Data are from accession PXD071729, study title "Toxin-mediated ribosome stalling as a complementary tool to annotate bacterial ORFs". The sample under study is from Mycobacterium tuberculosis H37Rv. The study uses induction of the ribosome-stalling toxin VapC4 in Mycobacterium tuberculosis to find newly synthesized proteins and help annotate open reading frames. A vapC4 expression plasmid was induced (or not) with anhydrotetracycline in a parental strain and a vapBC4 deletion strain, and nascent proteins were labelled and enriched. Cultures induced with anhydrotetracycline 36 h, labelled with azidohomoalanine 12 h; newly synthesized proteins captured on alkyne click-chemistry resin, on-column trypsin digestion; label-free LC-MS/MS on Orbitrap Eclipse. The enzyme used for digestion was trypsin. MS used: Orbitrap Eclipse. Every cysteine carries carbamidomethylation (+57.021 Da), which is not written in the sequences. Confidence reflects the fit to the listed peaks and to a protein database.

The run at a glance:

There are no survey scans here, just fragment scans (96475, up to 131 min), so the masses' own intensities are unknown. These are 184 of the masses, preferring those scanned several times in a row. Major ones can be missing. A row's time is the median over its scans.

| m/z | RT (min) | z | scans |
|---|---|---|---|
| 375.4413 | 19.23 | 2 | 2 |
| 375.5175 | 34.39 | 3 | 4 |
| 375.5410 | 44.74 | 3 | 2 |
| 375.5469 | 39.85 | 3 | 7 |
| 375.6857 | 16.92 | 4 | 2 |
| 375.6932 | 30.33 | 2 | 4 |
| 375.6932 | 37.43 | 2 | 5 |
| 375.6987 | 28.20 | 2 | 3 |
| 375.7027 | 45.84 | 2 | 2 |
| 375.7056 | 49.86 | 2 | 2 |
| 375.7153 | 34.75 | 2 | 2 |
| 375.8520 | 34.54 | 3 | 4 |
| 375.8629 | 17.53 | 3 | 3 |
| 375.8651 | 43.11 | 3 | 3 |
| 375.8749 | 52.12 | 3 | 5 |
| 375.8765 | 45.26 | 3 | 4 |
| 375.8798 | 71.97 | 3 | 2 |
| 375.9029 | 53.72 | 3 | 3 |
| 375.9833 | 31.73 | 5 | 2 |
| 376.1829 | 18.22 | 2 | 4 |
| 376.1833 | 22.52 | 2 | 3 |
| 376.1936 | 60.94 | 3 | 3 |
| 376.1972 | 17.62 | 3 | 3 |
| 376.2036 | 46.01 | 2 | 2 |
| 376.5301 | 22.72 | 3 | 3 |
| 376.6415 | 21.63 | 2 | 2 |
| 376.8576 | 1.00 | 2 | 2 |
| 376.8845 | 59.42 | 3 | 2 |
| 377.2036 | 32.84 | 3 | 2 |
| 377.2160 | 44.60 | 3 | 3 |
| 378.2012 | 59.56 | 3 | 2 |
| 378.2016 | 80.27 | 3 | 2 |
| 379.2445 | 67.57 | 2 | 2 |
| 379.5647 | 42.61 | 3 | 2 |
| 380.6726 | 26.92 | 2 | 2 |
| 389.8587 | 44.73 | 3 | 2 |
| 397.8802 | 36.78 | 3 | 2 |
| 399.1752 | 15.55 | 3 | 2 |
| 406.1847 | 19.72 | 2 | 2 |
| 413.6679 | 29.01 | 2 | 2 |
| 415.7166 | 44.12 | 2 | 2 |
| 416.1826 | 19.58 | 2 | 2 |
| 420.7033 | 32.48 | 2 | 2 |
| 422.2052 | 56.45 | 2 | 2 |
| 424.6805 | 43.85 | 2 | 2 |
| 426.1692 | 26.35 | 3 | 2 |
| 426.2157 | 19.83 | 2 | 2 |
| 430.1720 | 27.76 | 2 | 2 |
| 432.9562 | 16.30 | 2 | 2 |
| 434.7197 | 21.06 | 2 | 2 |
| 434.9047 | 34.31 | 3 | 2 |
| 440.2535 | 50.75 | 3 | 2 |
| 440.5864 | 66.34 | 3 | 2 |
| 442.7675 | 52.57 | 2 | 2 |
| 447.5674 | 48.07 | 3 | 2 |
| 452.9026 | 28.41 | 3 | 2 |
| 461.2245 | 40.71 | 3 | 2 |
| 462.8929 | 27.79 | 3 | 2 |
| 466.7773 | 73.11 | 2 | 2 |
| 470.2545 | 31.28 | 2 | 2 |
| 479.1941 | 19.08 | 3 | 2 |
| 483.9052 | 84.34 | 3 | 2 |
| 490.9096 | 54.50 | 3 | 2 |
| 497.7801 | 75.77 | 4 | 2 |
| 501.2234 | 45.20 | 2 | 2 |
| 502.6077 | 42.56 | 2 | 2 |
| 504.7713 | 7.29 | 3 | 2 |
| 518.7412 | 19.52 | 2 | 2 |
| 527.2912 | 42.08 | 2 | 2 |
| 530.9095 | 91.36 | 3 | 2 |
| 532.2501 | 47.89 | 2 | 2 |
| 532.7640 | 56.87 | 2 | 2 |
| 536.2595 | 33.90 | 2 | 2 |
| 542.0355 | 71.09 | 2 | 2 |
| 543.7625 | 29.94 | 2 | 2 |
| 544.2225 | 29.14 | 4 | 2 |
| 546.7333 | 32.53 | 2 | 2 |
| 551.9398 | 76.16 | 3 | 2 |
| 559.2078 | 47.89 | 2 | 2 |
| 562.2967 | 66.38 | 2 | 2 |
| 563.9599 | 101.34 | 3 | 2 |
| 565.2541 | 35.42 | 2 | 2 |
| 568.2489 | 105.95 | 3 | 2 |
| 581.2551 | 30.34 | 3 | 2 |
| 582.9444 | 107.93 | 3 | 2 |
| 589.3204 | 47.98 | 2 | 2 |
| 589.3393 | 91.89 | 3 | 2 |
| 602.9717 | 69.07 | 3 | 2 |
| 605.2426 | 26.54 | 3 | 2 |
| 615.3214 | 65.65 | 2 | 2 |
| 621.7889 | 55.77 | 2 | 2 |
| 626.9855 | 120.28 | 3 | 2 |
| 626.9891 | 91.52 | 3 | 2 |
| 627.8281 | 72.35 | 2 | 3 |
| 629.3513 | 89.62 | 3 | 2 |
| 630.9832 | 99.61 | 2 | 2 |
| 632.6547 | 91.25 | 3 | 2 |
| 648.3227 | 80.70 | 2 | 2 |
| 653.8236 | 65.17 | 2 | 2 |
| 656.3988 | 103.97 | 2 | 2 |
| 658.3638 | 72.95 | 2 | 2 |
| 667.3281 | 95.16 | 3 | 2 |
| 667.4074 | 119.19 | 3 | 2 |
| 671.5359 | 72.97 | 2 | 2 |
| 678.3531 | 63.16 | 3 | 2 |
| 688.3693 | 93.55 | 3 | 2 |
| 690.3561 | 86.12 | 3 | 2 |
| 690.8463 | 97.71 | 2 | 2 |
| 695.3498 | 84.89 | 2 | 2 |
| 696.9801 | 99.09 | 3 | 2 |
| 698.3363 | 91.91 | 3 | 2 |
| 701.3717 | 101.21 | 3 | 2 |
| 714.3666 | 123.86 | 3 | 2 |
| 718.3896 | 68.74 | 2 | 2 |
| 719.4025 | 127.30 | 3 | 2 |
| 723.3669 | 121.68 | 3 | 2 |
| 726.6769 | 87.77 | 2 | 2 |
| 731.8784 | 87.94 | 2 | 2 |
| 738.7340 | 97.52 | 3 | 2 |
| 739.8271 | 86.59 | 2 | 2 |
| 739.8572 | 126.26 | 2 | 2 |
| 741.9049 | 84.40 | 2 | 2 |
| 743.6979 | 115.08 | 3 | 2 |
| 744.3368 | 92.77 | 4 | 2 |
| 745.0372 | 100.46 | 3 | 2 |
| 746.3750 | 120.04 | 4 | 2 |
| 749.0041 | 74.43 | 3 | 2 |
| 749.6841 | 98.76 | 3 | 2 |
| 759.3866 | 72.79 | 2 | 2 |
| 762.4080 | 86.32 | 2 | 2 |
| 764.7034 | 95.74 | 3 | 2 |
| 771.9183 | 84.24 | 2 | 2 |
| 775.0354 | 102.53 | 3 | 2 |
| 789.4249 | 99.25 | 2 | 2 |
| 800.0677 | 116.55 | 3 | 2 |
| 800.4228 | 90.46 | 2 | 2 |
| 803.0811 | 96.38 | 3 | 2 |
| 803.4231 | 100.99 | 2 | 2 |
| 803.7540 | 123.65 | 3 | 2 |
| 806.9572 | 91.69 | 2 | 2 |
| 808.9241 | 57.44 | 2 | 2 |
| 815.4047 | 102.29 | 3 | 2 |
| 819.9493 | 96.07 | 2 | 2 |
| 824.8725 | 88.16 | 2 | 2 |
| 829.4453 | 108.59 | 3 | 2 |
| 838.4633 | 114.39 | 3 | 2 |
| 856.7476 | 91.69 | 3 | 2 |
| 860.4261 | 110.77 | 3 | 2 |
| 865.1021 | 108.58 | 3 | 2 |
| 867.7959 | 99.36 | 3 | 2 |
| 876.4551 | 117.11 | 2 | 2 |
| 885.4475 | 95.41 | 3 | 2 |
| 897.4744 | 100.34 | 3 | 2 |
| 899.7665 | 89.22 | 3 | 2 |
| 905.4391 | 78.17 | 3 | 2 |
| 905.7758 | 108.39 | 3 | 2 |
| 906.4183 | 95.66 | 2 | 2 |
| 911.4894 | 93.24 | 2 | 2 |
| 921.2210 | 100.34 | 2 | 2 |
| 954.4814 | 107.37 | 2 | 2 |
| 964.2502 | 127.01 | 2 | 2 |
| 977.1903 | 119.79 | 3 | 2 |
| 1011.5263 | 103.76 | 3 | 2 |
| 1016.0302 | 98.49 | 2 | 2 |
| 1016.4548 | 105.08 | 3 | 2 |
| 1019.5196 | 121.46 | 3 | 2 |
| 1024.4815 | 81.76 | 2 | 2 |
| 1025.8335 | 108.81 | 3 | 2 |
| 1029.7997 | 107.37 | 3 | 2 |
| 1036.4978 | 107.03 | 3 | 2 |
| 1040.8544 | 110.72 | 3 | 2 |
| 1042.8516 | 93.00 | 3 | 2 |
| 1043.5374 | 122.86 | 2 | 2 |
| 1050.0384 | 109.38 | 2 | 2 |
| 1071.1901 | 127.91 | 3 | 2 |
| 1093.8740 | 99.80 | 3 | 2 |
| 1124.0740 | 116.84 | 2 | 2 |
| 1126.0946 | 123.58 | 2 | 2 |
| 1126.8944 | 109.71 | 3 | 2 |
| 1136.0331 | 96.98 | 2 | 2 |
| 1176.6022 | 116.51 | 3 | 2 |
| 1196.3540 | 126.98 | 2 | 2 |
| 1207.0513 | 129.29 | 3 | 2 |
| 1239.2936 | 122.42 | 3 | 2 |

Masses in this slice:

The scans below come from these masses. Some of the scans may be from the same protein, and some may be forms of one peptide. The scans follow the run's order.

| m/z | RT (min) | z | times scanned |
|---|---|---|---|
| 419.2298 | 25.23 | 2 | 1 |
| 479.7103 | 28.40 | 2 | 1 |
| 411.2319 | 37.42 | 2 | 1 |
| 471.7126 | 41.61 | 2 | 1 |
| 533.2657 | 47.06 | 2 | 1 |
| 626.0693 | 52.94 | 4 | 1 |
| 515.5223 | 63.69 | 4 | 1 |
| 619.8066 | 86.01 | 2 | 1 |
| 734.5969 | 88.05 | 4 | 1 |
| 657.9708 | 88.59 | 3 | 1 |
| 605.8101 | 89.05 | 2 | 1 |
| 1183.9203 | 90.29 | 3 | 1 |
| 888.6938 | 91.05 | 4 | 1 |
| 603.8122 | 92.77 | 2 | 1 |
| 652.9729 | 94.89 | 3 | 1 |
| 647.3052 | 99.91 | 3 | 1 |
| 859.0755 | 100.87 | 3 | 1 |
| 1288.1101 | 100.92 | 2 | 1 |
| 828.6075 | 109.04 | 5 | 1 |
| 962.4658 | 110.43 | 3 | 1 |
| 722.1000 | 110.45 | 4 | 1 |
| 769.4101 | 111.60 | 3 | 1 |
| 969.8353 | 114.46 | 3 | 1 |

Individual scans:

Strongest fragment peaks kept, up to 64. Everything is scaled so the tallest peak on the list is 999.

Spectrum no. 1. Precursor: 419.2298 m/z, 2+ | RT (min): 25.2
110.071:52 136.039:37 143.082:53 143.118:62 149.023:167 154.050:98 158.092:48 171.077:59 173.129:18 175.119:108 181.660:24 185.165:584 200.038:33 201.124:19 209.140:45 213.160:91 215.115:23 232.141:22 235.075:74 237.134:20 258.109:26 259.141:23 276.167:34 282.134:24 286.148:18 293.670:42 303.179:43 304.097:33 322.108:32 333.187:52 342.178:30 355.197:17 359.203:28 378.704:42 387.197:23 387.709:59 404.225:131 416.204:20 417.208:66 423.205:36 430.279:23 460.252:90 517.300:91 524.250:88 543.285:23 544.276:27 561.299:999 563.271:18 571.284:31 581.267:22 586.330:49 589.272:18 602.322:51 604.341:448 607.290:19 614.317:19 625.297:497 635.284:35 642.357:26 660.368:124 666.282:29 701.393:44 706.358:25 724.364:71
Possible identities:
1. LVTTM(+15.99)TR, probability 99%
Assignments:
- 175.119: y1
- 276.167: y2
- 423.205: y3
- 524.250: y4
- 625.297: y5
- 724.364: y6
- 213.160: b2
- 158.092: y1-NH3
- 259.141: y2-NH3
- 359.203: y3-CH4SO
- 460.252: y4-CH4SO
- 561.299: y5-CH4SO
- 607.290: y5-H2O
- 660.368: y6-CH4SO
- 706.358: y6-H2O
- 544.276: b5-H2O
- 185.165: a2

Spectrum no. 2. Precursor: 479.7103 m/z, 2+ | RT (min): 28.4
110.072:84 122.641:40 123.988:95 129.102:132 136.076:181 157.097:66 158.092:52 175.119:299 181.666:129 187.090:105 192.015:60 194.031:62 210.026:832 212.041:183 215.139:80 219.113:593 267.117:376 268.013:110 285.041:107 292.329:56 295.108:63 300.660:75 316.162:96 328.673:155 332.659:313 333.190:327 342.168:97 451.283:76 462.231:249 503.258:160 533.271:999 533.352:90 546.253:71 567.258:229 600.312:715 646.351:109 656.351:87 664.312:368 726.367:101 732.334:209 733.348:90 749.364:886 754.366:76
Possible identities:
1. YMPSGM(+15.99)TR, probability 90%
Assignments:
- 175.119: y1
- 567.258: y5
- 664.312: y6
- 332.659: y6++
- 295.108: b2
- 158.092: y1-NH3
- 503.258: y5-CH4SO
- 600.312: y6-CH4SO
- 300.660: y6-CH4SO++
- 267.117: a2
- 136.076: imm Y

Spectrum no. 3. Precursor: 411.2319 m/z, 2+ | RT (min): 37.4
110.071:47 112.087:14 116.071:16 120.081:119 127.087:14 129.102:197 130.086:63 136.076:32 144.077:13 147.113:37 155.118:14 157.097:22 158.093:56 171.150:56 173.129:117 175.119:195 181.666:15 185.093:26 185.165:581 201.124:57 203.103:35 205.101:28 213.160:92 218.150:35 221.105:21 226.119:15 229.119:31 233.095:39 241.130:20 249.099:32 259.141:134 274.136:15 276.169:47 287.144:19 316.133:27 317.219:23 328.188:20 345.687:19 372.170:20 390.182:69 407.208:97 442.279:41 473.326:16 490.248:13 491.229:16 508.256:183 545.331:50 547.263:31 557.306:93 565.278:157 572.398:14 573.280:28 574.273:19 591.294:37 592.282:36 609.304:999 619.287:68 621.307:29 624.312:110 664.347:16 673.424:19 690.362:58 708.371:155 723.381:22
Relative to scan 1, this peptide measures about 16.00 Da lighter. The peaks in common include scan 1's b2, y1 and y2. Moved by the same mass: scan 1's y3 to 407.208, y4 to 508.256, y5 to 609.304, y6 to 708.371.
Possible identities:
1. LVTTMTR, probability 99%
Assignments:
- 175.119: y1
- 276.169: y2
- 407.208: y3
- 508.256: y4
- 609.304: y5
- 708.371: y6
- 213.160: b2
- 158.093: y1-NH3
- 259.141: y2-NH3
- 390.182: y3-NH3
- 490.248: y4-H2O
- 491.229: y4-NH3
- 591.294: y5-H2O
- 592.282: y5-NH3
- 690.362: y6-H2O
- 345.687: y6-H2O++
- 185.165: a2
- 173.129: internal VT-CO
- 185.093: internal TT-H2O
- 201.124: internal VT
- 203.103: internal TT
- 205.101: internal TM-CO
- 233.095: internal TM
- 112.087: imm R-NH3

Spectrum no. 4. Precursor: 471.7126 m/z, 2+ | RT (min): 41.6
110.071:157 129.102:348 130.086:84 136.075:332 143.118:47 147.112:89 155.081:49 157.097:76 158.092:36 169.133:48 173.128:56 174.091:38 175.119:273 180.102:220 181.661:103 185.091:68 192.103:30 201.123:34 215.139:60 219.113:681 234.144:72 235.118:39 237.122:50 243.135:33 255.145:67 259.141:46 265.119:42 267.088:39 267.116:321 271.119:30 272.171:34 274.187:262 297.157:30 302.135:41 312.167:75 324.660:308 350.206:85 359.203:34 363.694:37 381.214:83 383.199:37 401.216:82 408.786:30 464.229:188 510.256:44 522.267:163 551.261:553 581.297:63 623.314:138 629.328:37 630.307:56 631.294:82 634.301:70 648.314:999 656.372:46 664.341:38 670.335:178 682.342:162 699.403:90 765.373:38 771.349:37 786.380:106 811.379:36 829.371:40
Compared with scan 2, the neutral mass is about 16.00 Da lighter. Shared peaks include scan 2's y1. Shifted by that mass, divided by the ion's charge: that scan's y5 to 551.261, y6 to 648.314, y6++ to 324.660.
Possible identities:
1. YMPSGMTR, probability 98%
Assignments:
- 175.119: y1
- 464.229: y4
- 551.261: y5
- 648.314: y6
- 324.660: y6++
- 158.092: y1-NH3
- 259.141: y2-NH3
- 630.307: y6-H2O
- 267.116: a2
- 157.097: internal PS-CO
- 185.091: internal PS
- 136.075: imm Y

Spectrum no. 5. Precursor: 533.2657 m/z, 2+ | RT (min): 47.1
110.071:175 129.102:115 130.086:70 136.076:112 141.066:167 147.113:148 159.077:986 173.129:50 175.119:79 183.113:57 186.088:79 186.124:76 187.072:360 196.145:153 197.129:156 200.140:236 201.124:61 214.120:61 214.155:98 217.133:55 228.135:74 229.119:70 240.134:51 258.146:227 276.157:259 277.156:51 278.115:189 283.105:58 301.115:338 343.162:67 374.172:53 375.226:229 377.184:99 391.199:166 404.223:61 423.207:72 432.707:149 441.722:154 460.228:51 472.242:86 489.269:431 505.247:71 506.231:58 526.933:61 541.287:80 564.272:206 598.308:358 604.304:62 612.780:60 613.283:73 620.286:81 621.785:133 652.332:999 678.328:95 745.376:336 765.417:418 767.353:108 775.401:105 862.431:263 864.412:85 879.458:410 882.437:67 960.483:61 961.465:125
Possible identities:
1. DANLYNVEK, probability 99%
Assignments:
- 147.113: y1
- 276.157: y2
- 375.226: y3
- 489.269: y4
- 652.332: y5
- 765.417: y6
- 879.458: y7
- 187.072: b2
- 301.115: b3
- 129.102: y1-H2O
- 130.086: y1-NH3
- 258.146: y2-H2O
- 472.242: y4-NH3
- 862.431: y7-NH3
- 283.105: b3-H2O
- 159.077: a2
- 186.088: internal AN
- 186.124: internal NV-CO
- 200.140: internal NL-CO
- 201.124: internal VE-CO
- 214.120: internal NV
- 228.135: internal NL
- 229.119: internal VE
- 277.156: internal LY
- 278.115: internal YN
- 343.162: internal NVE
- 377.184: internal YNV
- 391.199: internal NLY
- 136.076: imm Y
Likely also present: QLLDSGTHFGHQTR (3+), giving y1 175.119, y3 404.223, y4 541.287, y5 598.308, y6 745.376, y7 882.437

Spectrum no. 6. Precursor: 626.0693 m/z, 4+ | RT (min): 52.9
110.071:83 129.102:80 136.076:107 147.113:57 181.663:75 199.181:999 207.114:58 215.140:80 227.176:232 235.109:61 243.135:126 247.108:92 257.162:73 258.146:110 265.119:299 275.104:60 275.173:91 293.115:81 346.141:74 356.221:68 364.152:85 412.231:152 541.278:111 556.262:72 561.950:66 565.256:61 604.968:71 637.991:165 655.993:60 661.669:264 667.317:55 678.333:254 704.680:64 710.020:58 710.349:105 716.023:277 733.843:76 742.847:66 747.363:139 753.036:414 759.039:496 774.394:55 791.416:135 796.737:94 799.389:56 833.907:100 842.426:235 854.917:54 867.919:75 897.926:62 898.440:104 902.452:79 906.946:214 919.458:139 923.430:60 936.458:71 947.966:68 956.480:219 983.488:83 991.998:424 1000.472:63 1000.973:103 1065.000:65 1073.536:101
Possible identities:
1. LIEYAVEHRDEVQQLHEHQK, probability 99%
Assignments:
- 147.113: y1
- 275.173: y2
- 412.231: y3
- 541.278: y4
- 678.333: y5
- 791.416: y6
- 842.426: y13++
- 561.950: y13+++
- 906.946: y14++
- 604.968: y14+++
- 956.480: y15++
- 637.991: y15+++
- 991.998: y16++
- 661.669: y16+++
- 1073.536: y17++
- 716.023: y17+++
- 759.039: y18+++
- 796.737: y19+++
- 227.176: b2
- 356.221: b3
- 129.102: y1-H2O
- 257.162: y2-H2O
- 258.146: y2-NH3
- 774.394: y6-NH3
- 902.452: y7-NH3
- 833.907: y13-NH3++
- 897.926: y14-H2O++
- 898.440: y14-NH3++
- 947.966: y15-NH3++
- 983.488: y16-NH3++
- 1065.000: y17-NH3++
- 199.181: a2
- 207.114: internal YA-CO
- 215.140: internal IE-CO
- 235.109: internal YA
- 243.135: internal IE
- 265.119: internal EY-CO
- 275.104: internal EY-H2O
- 293.115: internal EY
- 346.141: internal EYA-H2O
- 364.152: internal EYA
- 110.071: imm H
- 136.076: imm Y

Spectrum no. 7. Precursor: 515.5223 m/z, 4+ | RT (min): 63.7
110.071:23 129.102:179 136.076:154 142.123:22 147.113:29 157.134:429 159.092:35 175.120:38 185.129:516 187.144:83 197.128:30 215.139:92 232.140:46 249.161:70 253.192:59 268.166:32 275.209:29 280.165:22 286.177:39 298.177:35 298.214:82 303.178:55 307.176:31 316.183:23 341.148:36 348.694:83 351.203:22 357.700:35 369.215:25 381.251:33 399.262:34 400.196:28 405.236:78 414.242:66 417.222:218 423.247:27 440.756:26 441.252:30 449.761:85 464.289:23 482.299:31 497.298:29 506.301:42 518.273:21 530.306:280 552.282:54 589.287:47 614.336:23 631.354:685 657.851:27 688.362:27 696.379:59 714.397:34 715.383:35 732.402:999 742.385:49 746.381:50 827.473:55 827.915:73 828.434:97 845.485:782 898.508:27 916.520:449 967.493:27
Possible identities:
1. YIKPGGEPIHDVEYWKK, probability 90%
Assignments:
- 147.113: y1
- 275.209: y2
- 967.493: y7
- 657.851: y10++
- 827.915: y14++
- 552.282: y14+++
- 280.165: b5++
- 129.102: y1-H2O
- 249.161: a2
- 110.071: imm H
- 136.076: imm Y
- 159.092: imm W
Likely also present: IALTTLNAGR (2+), giving y1 175.120, b2 185.129, y2 232.140, b3 298.214, y3 303.178, b4 399.262, y4 417.222, y5 530.306, y6 631.354, y7 732.402, y8 845.485, y9 916.520

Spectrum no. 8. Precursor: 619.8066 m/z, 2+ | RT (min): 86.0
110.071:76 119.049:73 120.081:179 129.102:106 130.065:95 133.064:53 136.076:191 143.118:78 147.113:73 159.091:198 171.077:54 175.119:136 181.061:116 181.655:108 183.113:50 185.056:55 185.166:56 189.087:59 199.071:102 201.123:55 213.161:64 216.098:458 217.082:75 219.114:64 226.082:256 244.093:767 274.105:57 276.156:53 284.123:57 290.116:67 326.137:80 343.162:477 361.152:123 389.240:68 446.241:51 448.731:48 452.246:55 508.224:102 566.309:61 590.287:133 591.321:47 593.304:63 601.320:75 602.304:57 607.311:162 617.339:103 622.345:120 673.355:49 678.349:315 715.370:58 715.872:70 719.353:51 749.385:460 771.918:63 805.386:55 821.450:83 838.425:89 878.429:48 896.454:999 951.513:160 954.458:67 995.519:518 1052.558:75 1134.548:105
Possible identities:
1. NEVFAAW(+31.99)IEK, probability 90%
Assignments:
- 147.113: y1
- 276.156: y2
- 389.240: y3
- 607.311: y4
- 678.349: y5
- 749.385: y6
- 896.454: y7
- 448.731: y7++
- 995.519: y8
- 244.093: b2
- 343.162: b3
- 129.102: y1-H2O
- 590.287: y4-NH3
- 226.082: b2-H2O
- 326.137: b3-NH3
- 216.098: a2
- 219.114: internal FA
- 290.116: internal AW(+31.99)
- 361.152: internal AAW(+31.99)
- 508.224: internal FAAW(+31.99)
- 120.081: imm F
- 159.091: imm W

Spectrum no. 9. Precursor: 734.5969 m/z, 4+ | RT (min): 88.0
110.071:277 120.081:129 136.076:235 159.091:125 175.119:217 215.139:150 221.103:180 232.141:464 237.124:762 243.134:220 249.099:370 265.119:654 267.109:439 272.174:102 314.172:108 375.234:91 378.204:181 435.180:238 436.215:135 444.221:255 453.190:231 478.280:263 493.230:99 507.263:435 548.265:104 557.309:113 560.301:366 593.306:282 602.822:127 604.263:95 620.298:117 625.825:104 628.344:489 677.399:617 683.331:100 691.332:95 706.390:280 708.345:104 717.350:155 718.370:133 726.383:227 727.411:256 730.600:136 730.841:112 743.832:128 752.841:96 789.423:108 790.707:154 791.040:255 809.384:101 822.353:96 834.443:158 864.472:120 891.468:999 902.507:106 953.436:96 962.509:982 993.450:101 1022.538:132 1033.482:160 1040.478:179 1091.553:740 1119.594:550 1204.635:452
Possible identities:
1. EHWLPAHFSGDGSTYMPGTHVALPDGR, probability 99%
Assignments:
- 175.119: y1
- 232.141: y2
- 444.221: y4
- 557.309: y5
- 628.344: y6
- 727.411: y7
- 864.472: y8
- 1022.538: y10
- 1119.594: y11
- 560.301: y11++
- 625.825: y12++
- 790.707: y23+++
- 267.109: b2
- 453.190: b3
- 436.215: b7++
- 249.099: b2-H2O
- 435.180: b3-H2O
- 548.265: b4-H2O
- 752.841: b14-H2O++
- 110.071: imm H
- 120.081: imm F
- 136.076: imm Y
- 159.091: imm W
- 791.040: y23+++ isotope

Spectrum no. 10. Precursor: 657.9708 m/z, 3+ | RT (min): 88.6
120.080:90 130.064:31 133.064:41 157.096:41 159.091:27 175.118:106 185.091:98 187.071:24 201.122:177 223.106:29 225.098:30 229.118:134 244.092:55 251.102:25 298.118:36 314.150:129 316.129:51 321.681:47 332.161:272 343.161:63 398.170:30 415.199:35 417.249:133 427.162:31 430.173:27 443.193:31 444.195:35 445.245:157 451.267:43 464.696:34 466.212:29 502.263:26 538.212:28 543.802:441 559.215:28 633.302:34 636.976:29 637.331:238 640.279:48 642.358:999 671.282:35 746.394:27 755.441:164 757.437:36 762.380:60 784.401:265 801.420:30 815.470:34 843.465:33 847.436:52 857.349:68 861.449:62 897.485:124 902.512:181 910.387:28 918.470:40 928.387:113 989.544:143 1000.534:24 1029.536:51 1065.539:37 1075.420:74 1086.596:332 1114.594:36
Possible identities:
1. SHLM(+15.99)GEGEAM(+15.99)LFGEYIR, probability 99%
Assignments:
- 175.118: y1
- 451.267: y3
- 637.331: y5
- 784.401: y6
- 897.485: y7
- 225.098: b2
- 671.282: b6
- 857.349: b8
- 928.387: b9
- 464.696: b9++
- 1075.420: b10
- 538.212: b10++
- 244.092: internal GEG
- 120.080: imm F

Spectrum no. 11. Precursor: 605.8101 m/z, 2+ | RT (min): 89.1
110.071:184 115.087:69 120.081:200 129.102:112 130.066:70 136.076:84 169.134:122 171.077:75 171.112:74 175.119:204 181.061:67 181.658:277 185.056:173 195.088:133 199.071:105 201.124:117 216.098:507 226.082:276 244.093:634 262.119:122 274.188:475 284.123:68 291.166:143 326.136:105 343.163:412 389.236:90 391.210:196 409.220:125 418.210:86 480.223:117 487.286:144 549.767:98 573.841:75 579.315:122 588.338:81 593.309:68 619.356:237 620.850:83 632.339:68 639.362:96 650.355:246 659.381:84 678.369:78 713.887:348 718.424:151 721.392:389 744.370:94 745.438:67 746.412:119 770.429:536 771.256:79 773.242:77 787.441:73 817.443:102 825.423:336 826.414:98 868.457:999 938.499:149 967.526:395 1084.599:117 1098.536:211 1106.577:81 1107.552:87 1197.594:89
Against scan 8, this peptide measures about 27.99 Da lighter. The peaks in common include scan 8's b2, b3 and y3. Shifted by that mass: that scan's y4 to 579.315, y5 to 650.355, y6 to 721.392, y7 to 868.457, y8 to 967.526.
Possible identities:
1. NEVFAAW(+3.99)IEK, probability 90%
Assignments:
- 389.236: y3
- 579.315: y4
- 650.355: y5
- 721.392: y6
- 868.457: y7
- 967.526: y8
- 244.093: b2
- 343.163: b3
- 129.102: y1-H2O
- 632.339: y5-H2O
- 226.082: b2-H2O
- 326.136: b3-NH3
- 216.098: a2
- 480.223: internal FAAW(+3.99)
- 120.081: imm F

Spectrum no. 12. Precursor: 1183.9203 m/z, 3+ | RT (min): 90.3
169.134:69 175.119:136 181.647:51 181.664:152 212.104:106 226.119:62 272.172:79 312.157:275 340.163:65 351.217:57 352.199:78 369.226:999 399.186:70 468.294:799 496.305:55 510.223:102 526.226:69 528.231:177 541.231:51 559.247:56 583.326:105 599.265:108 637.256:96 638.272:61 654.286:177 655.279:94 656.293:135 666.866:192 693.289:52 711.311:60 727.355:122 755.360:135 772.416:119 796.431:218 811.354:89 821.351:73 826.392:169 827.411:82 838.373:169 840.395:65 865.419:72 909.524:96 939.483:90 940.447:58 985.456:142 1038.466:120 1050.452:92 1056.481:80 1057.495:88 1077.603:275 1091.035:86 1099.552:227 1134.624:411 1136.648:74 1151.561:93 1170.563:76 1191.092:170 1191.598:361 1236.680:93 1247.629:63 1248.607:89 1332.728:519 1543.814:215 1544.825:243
Possible identities:
1. TEPVDSEAGVALPSPQNGEQPNPTGPALNVDVPPR, probability 90%
Assignments:
- 175.119: y1
- 272.172: y2
- 369.226: y3
- 468.294: y4
- 583.326: y5
- 796.431: y7
- 909.524: y8
- 1077.603: y10
- 1134.624: y11
- 1332.728: y13
- 666.866: y13++
- 1543.814: y15
- 772.416: y15++
- 1191.092: y23++
- 1247.629: y24++
- 985.456: b10
- 1056.481: b11
- 352.199: y3-NH3
- 811.354: b8-H2O
- 1038.466: b11-H2O
- 1151.561: b12-H2O
- 1248.607: b13-H2O
- 212.104: internal PN
- 226.119: internal PQ
- 312.157: internal PVD
- 340.163: internal PQN
- 399.186: internal PVDS
- 526.226: internal PQNGE
- 528.231: internal PVDSE
- 599.265: internal PVDSEA
- 654.286: internal PQNGEQ
- 1191.598: y23++ isotope
- 1544.825: y15 isotope

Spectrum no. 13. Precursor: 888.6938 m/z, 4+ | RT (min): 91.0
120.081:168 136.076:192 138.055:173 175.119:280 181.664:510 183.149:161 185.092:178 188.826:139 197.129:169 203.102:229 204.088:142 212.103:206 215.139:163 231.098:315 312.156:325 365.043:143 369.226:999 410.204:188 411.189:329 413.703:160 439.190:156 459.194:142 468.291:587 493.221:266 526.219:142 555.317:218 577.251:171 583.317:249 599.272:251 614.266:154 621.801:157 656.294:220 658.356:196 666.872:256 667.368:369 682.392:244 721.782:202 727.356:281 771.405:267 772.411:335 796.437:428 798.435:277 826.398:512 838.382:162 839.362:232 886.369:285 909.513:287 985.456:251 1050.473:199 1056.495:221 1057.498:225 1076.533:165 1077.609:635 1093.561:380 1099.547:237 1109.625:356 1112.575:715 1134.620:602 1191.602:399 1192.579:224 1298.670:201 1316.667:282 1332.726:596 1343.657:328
Possible identities:
1. TEPVDSEAGVALPSPQNGEQPNPTGPALNVDVPPR via the M+2 peak, probability 60%
2. TEPVDSEAGVALPSPQN(+0.98)GEQPNPTGPALNVDVPPR via the M+1 peak, probability 25%
3. anything else, probability 15%
Assignments (best match):
- 175.119: y1
- 369.226: y3
- 468.291: y4
- 583.317: y5
- 682.392: y6
- 796.437: y7
- 909.513: y8
- 1077.609: y10
- 1134.620: y11
- 1332.726: y13
- 666.872: y13++
- 772.411: y15++
- 231.098: b2
- 886.369: b9
- 985.456: b10
- 1056.495: b11
- 658.356: y13-NH3++
- 203.102: a2
- 312.156: internal PVD
- 410.204: internal PSPQ
- 599.272: internal PVDSEA
- 667.368: y13++ isotope
- 1057.498: b11 isotope

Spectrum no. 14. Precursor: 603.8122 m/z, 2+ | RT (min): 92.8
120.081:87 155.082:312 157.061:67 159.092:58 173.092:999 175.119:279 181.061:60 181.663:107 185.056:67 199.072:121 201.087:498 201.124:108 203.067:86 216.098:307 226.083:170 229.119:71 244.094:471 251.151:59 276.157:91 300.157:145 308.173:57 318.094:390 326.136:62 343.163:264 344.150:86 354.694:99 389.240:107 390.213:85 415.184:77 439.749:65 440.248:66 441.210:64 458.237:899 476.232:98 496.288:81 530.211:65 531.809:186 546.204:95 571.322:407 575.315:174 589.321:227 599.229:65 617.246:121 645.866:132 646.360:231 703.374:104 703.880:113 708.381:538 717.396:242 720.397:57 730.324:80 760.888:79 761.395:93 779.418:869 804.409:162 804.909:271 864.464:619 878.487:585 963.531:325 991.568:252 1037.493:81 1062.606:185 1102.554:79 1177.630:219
Against scan 11, the neutral mass is about 4.00 Da lighter. The peaks in common include scan 11's b2, b3 and y3. Shifted by that mass: that scan's y4 to 575.315, y5 to 646.360, y6 to 717.396, y7 to 864.464, y8 to 963.531.
Possible identities:
1. NEVFAAWIEK, probability 99%
Assignments:
- 276.157: y2
- 389.240: y3
- 575.315: y4
- 646.360: y5
- 717.396: y6
- 864.464: y7
- 963.531: y8
- 244.094: b2
- 343.163: b3
- 226.083: b2-H2O
- 326.136: b3-NH3
- 216.098: a2
- 476.232: internal FAAW
- 120.081: imm F
- 159.092: imm W
Likely also present: AESDDLDALVAHLPADR (3+), giving y1 175.119, b2 201.087, y4 458.237, y5 571.322, y6 708.381, y7 779.418, y8 878.487, y9 991.568, y10 1062.606, y11 1177.630

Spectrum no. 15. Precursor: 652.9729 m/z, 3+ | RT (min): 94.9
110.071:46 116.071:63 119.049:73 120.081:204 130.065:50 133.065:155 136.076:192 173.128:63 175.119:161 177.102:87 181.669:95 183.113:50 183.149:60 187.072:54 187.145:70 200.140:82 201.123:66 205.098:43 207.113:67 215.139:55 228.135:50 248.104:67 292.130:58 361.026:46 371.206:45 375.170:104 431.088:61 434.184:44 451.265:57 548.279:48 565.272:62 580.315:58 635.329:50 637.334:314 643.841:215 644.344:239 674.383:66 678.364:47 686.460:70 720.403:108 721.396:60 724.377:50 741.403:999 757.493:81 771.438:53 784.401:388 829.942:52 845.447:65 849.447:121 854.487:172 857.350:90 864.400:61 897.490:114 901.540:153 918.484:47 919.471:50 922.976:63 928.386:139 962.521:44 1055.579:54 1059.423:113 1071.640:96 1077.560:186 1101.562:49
Possible identities:
1. SHLM(+15.99)GEGEAMLFGEYIR via the M+1 peak, probability 98%
Assignments:
- 175.119: y1
- 451.265: y3
- 580.315: y4
- 637.334: y5
- 784.401: y6
- 897.490: y7
- 857.350: b8
- 928.386: b9
- 1059.423: b10
- 110.071: imm H
- 120.081: imm F
- 136.076: imm Y

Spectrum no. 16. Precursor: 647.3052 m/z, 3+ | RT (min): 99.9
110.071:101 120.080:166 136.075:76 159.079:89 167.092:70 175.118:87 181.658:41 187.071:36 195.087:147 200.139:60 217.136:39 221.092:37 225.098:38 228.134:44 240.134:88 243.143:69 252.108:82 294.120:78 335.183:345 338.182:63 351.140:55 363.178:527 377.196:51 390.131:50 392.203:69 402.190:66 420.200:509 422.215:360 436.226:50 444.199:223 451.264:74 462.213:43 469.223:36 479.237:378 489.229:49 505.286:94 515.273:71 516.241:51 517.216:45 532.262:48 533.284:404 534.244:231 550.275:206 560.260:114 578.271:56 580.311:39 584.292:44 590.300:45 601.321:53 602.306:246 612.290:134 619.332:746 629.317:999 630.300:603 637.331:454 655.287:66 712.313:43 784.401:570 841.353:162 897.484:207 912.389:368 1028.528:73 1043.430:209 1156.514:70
Against scan 10, the neutral mass is about 32.00 Da lighter. Shared peaks include that scan's b2, y1, y3, y5, y6 and y7. Shifted by that mass: scan 10's b10 to 1043.430.
Possible identities:
1. SHLMGEGEAMLFGEYIR, probability 99%
Assignments:
- 175.118: y1
- 451.264: y3
- 580.311: y4
- 637.331: y5
- 784.401: y6
- 897.484: y7
- 1028.528: y8
- 225.098: b2
- 338.182: b3
- 469.223: b4
- 655.287: b6
- 712.313: b7
- 841.353: b8
- 912.389: b9
- 1043.430: b10
- 1156.514: b11
- 392.203: internal MLF
- 110.071: imm H
- 120.080: imm F
- 136.075: imm Y

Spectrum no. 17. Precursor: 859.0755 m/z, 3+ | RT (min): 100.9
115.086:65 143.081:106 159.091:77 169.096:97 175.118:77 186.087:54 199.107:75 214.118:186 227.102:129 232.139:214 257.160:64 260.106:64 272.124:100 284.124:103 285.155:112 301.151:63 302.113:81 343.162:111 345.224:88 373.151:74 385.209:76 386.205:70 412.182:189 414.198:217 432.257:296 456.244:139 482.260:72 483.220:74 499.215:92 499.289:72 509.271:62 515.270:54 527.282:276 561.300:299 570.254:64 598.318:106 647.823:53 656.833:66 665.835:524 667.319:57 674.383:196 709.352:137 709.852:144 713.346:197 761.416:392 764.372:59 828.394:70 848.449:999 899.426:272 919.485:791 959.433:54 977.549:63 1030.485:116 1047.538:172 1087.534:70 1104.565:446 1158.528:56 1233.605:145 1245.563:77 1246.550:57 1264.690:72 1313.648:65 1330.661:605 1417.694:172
Possible identities:
1. AAAAELADWMQSPEGQASSLESIGR, probability 99%
Assignments:
- 175.118: y1
- 232.139: y2
- 345.224: y3
- 432.257: y4
- 561.300: y5
- 674.383: y6
- 761.416: y7
- 848.449: y8
- 919.485: y9
- 1047.538: y10
- 1104.565: y11
- 1233.605: y12
- 1330.661: y13
- 665.835: y13++
- 1417.694: y14
- 709.352: y14++
- 143.081: b2
- 214.118: b3
- 285.155: b4
- 414.198: b5
- 527.282: b6
- 598.318: b7
- 713.346: b8
- 899.426: b9
- 1158.528: b11
- 1245.563: b12
- 515.270: y10-H2O++
- 1087.534: y11-NH3
- 656.833: y13-H2O++
- 764.372: y15-H2O++
- 509.271: b6-H2O
- 115.086: a2
- 257.160: a4
- 386.205: a5
- 499.289: a6
- 186.087: internal GQ
- 199.107: internal PE-CO
- 227.102: internal PE
- 260.106: internal MQ
- 272.124: internal AAE
- 284.124: internal PEG
- 302.113: internal DW
- 343.162: internal AAAE
- 373.151: internal ADW
- 385.209: internal AAEL
- 412.182: internal PEGQ
- 483.220: internal PEGQA
- 570.254: internal PEGQAS
- 159.091: imm W
- 709.852: y14++ isotope

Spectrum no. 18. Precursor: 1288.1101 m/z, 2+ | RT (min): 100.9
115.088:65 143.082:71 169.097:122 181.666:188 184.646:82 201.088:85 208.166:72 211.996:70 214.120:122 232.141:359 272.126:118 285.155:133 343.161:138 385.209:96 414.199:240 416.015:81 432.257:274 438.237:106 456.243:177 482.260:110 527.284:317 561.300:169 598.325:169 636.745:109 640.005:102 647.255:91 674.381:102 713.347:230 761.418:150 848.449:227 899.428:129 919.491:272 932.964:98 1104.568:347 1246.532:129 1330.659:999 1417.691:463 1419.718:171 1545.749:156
The same neutral mass as scan 17, at another charge and at about the same time. The peaks in common include that scan's y5, y6, y7, y8, y9, y11, y13 and y14.
Possible identities:
1. AAAAELADWMQSPEGQASSLESIGR, probability 99%
Assignments:
- 232.141: y2
- 432.257: y4
- 561.300: y5
- 674.381: y6
- 761.418: y7
- 848.449: y8
- 919.491: y9
- 1104.568: y11
- 1330.659: y13
- 1417.691: y14
- 1545.749: y15
- 143.082: b2
- 214.120: b3
- 285.155: b4
- 414.199: b5
- 527.284: b6
- 598.325: b7
- 713.347: b8
- 899.428: b9
- 115.088: a2
- 201.088: internal AE
- 272.126: internal AAE
- 343.161: internal AAAE
- 385.209: internal AAEL

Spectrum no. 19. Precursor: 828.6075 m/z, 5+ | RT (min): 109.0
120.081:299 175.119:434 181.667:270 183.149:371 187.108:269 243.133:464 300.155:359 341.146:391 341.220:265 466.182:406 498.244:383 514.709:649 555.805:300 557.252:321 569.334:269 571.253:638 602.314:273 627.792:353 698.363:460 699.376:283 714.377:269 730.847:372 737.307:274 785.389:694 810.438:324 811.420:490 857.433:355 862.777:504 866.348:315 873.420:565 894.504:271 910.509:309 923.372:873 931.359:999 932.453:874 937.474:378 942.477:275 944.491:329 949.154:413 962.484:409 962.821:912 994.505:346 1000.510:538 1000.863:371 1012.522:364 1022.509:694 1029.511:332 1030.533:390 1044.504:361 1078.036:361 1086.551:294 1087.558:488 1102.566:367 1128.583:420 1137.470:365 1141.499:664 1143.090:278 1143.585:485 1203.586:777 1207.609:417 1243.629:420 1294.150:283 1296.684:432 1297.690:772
Possible identities:
1. GASHTSQM(+15.99)DPLLGELTAELQGIKPTSPTCGIFSTVHEGR, probability 90%
Assignments:
- 175.119: y1
- 498.244: y4
- 698.363: y6
- 785.389: y7
- 932.453: y8
- 1102.566: y10
- 730.847: y13++
- 873.420: y16++
- 937.474: y17++
- 1022.509: y19++
- 1086.551: y20++
- 1143.090: y21++
- 1207.609: y22++
- 862.777: y24+++
- 962.484: y27+++
- 931.359: b9
- 466.182: b9++
- 514.709: b10++
- 1141.499: b11
- 571.253: b11++
- 627.792: b12++
- 1078.036: y20-NH3++
- 243.133: internal EL
- 300.155: internal LGE
- 120.081: imm F
- 962.821: y27+++ isotope
- 1143.585: y21++ isotope

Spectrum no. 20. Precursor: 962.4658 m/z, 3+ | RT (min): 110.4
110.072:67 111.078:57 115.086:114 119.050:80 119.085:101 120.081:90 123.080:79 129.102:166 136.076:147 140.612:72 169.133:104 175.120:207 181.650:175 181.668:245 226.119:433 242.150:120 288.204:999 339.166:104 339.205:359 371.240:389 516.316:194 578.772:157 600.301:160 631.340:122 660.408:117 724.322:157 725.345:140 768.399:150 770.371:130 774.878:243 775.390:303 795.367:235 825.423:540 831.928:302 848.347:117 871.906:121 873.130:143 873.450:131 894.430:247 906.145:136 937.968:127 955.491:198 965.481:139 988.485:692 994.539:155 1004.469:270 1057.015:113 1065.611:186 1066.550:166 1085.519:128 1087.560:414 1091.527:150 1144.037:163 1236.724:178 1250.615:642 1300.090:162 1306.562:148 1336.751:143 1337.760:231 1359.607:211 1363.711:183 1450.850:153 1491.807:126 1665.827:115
Possible identities:
1. KQDEVSSMVSTMAQLYVYGHDLDIR, probability 99%
Assignments:
- 175.120: y1
- 288.204: y2
- 516.316: y4
- 631.340: y5
- 768.399: y6
- 825.423: y7
- 988.485: y8
- 1087.560: y9
- 1250.615: y10
- 1363.711: y11
- 600.301: b5
- 1004.469: b9
- 1091.527: y19-NH3++
- 120.081: b2-H2O++
- 1306.562: b12-NH3
- 110.072: imm H
- 136.076: imm Y

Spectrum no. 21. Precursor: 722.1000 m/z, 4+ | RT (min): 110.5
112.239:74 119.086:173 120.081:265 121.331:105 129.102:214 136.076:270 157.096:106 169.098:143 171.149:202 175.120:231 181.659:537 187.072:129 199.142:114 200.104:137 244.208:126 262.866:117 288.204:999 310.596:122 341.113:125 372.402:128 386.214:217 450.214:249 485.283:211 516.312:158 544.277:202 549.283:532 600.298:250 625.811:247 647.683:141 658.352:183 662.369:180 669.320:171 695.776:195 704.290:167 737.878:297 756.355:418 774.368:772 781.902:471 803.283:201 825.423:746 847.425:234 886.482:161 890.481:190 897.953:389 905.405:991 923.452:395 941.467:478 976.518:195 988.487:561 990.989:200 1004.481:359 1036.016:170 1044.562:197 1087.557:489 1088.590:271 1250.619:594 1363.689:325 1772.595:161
Same neutral mass as scan 20, at another charge and at about the same time. Shared peaks include scan 20's y1, y2, y4, y7, y8, y9, y10 and y11.
Possible identities:
1. KQDEVSSMVSTMAQLYVYGHDLDIR, probability 99%
Assignments:
- 175.120: y1
- 288.204: y2
- 516.312: y4
- 825.423: y7
- 988.487: y8
- 1087.557: y9
- 544.277: y9++
- 1250.619: y10
- 625.811: y10++
- 1363.689: y11
- 781.902: y13++
- 847.425: y14++
- 897.953: y15++
- 941.467: y16++
- 990.989: y17++
- 600.298: b5
- 774.368: b7
- 905.405: b8
- 1004.481: b9
- 737.878: y12-NH3++
- 120.081: b2-H2O++
- 669.320: b6-H2O
- 756.355: b7-H2O
- 200.104: internal AQ
- 136.076: imm Y

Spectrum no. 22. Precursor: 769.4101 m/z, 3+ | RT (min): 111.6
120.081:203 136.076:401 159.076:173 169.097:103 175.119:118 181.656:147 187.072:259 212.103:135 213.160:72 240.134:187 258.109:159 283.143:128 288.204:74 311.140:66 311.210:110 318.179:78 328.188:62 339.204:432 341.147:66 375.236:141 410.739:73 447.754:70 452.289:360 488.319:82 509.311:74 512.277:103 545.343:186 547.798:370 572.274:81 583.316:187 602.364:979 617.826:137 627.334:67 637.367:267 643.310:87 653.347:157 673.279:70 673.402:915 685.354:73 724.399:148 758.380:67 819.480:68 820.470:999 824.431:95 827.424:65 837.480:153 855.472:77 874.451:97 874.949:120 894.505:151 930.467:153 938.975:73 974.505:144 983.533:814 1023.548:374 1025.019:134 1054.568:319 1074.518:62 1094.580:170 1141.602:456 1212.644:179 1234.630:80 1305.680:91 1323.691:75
Possible identities:
1. PAAVIGQSLGEAASAYFAGGLSLR, probability 99%
Assignments:
- 175.119: y1
- 288.204: y2
- 375.236: y3
- 488.319: y4
- 545.343: y5
- 602.364: y6
- 673.402: y7
- 820.470: y8
- 410.739: y8++
- 983.533: y9
- 1054.568: y10
- 1141.602: y11
- 1212.644: y12
- 169.097: b2
- 240.134: b3
- 339.204: b4
- 452.289: b5
- 509.311: b6
- 637.367: b7
- 724.399: b8
- 837.480: b9
- 894.505: b10
- 1023.548: b11
- 1094.580: b12
- 1323.691: b15
- 819.480: b9-H2O
- 1234.630: b14-H2O
- 1305.680: b15-H2O
- 311.210: a4
- 159.076: internal AS
- 187.072: internal GE
- 213.160: internal VI
- 258.109: internal GEA
- 283.143: internal YF-CO
- 311.140: internal YF
- 120.081: imm F
- 136.076: imm Y

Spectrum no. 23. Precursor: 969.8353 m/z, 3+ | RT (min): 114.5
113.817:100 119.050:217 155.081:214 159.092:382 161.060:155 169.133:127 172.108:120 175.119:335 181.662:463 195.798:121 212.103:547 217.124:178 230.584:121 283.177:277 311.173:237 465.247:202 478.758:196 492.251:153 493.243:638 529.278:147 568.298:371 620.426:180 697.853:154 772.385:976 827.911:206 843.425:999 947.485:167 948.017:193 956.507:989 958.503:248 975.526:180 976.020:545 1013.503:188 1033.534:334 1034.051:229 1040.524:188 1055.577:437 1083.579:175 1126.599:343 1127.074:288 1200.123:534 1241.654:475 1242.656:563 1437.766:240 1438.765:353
Possible identities:
1. QAPNVFSVDGPVTTGPVWVLAGFGAQHR, probability 90%
Assignments:
- 175.119: y1
- 568.298: y5
- 772.385: y7
- 956.507: y9
- 478.758: y9++
- 1055.577: y10
- 1241.654: y11
- 1437.766: y13
- 975.526: y19++
- 843.425: b8
- 492.251: b5-H2O
- 493.243: b5-NH3
- 172.108: a2
- 155.081: internal GP
- 212.103: internal PN
- 311.173: internal PNV
- 159.092: imm W
- 1242.656: y11 isotope
- 1438.765: y13 isotope

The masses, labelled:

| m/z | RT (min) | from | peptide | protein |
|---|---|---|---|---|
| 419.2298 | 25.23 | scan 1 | LVTTM(+15.99)TR | pks13 |
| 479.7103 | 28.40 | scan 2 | YMPSGM(+15.99)TR | pks13 |
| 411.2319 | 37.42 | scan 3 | LVTTMTR | pks13 |
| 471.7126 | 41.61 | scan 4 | YMPSGMTR | pks13 |
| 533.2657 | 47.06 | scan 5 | DANLYNVEK | pks13 |
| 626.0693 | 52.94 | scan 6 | LIEYAVEHRDEVQQLHEHQK | pks13 |
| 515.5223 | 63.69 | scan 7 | YIKPGGEPIHDVEYWKK | pks13 |
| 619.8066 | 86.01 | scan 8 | NEVFAAW(+31.99)IEK | pks13 |
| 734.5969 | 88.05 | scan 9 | EHWLPAHFSGDGSTYMPGTHVALPDGR | pks13 |
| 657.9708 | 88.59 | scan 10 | SHLM(+15.99)GEGEAM(+15.99)LFGEYIR | pks13 |
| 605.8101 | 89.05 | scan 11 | NEVFAAW(+3.99)IEK | pks13 |
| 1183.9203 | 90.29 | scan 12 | TEPVDSEAGVALPSPQNGEQPNPTGPALNVDVPPR | pks13 |
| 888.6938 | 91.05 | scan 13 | TEPVDSEAGVALPSPQNGEQPNPTGPALNVDVPPR via the M+2 peak (uncertain) | pks13 |
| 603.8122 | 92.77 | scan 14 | NEVFAAWIEK | pks13 |
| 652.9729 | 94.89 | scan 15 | SHLM(+15.99)GEGEAMLFGEYIR via the M+1 peak | pks13 |
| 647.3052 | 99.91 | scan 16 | SHLMGEGEAMLFGEYIR | pks13 |
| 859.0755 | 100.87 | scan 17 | AAAAELADWMQSPEGQASSLESIGR | pks13 |
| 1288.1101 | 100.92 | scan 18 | AAAAELADWMQSPEGQASSLESIGR | pks13 |
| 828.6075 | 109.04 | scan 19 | GASHTSQM(+15.99)DPLLGELTAELQGIKPTSPTCGIFSTVHEGR | pks13 |
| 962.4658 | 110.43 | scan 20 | KQDEVSSMVSTMAQLYVYGHDLDIR | pks13 |
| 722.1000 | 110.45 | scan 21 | KQDEVSSMVSTMAQLYVYGHDLDIR | pks13 |
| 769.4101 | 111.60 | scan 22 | PAAVIGQSLGEAASAYFAGGLSLR | pks13 |
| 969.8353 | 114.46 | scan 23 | QAPNVFSVDGPVTTGPVWVLAGFGAQHR | pks13 |

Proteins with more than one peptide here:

- Scans 1, 2, 3, 4, 5, 6, 7, 8, 9, 10, 11, 12, 13, 14, 15, 16, 17, 18, 19, 20, 21, 22 and 23: 14 peptides of Polyketide synthase Pks13 (pks13, I6X8D2). These scans cover residues 639-663, 697-724, 734-743, 794-817, 827-843, 906-961, 1018-1042, 1066-1092, 1138-1144, 1218-1225, 1292-1320 and 1342-1376 of its 1733 residues.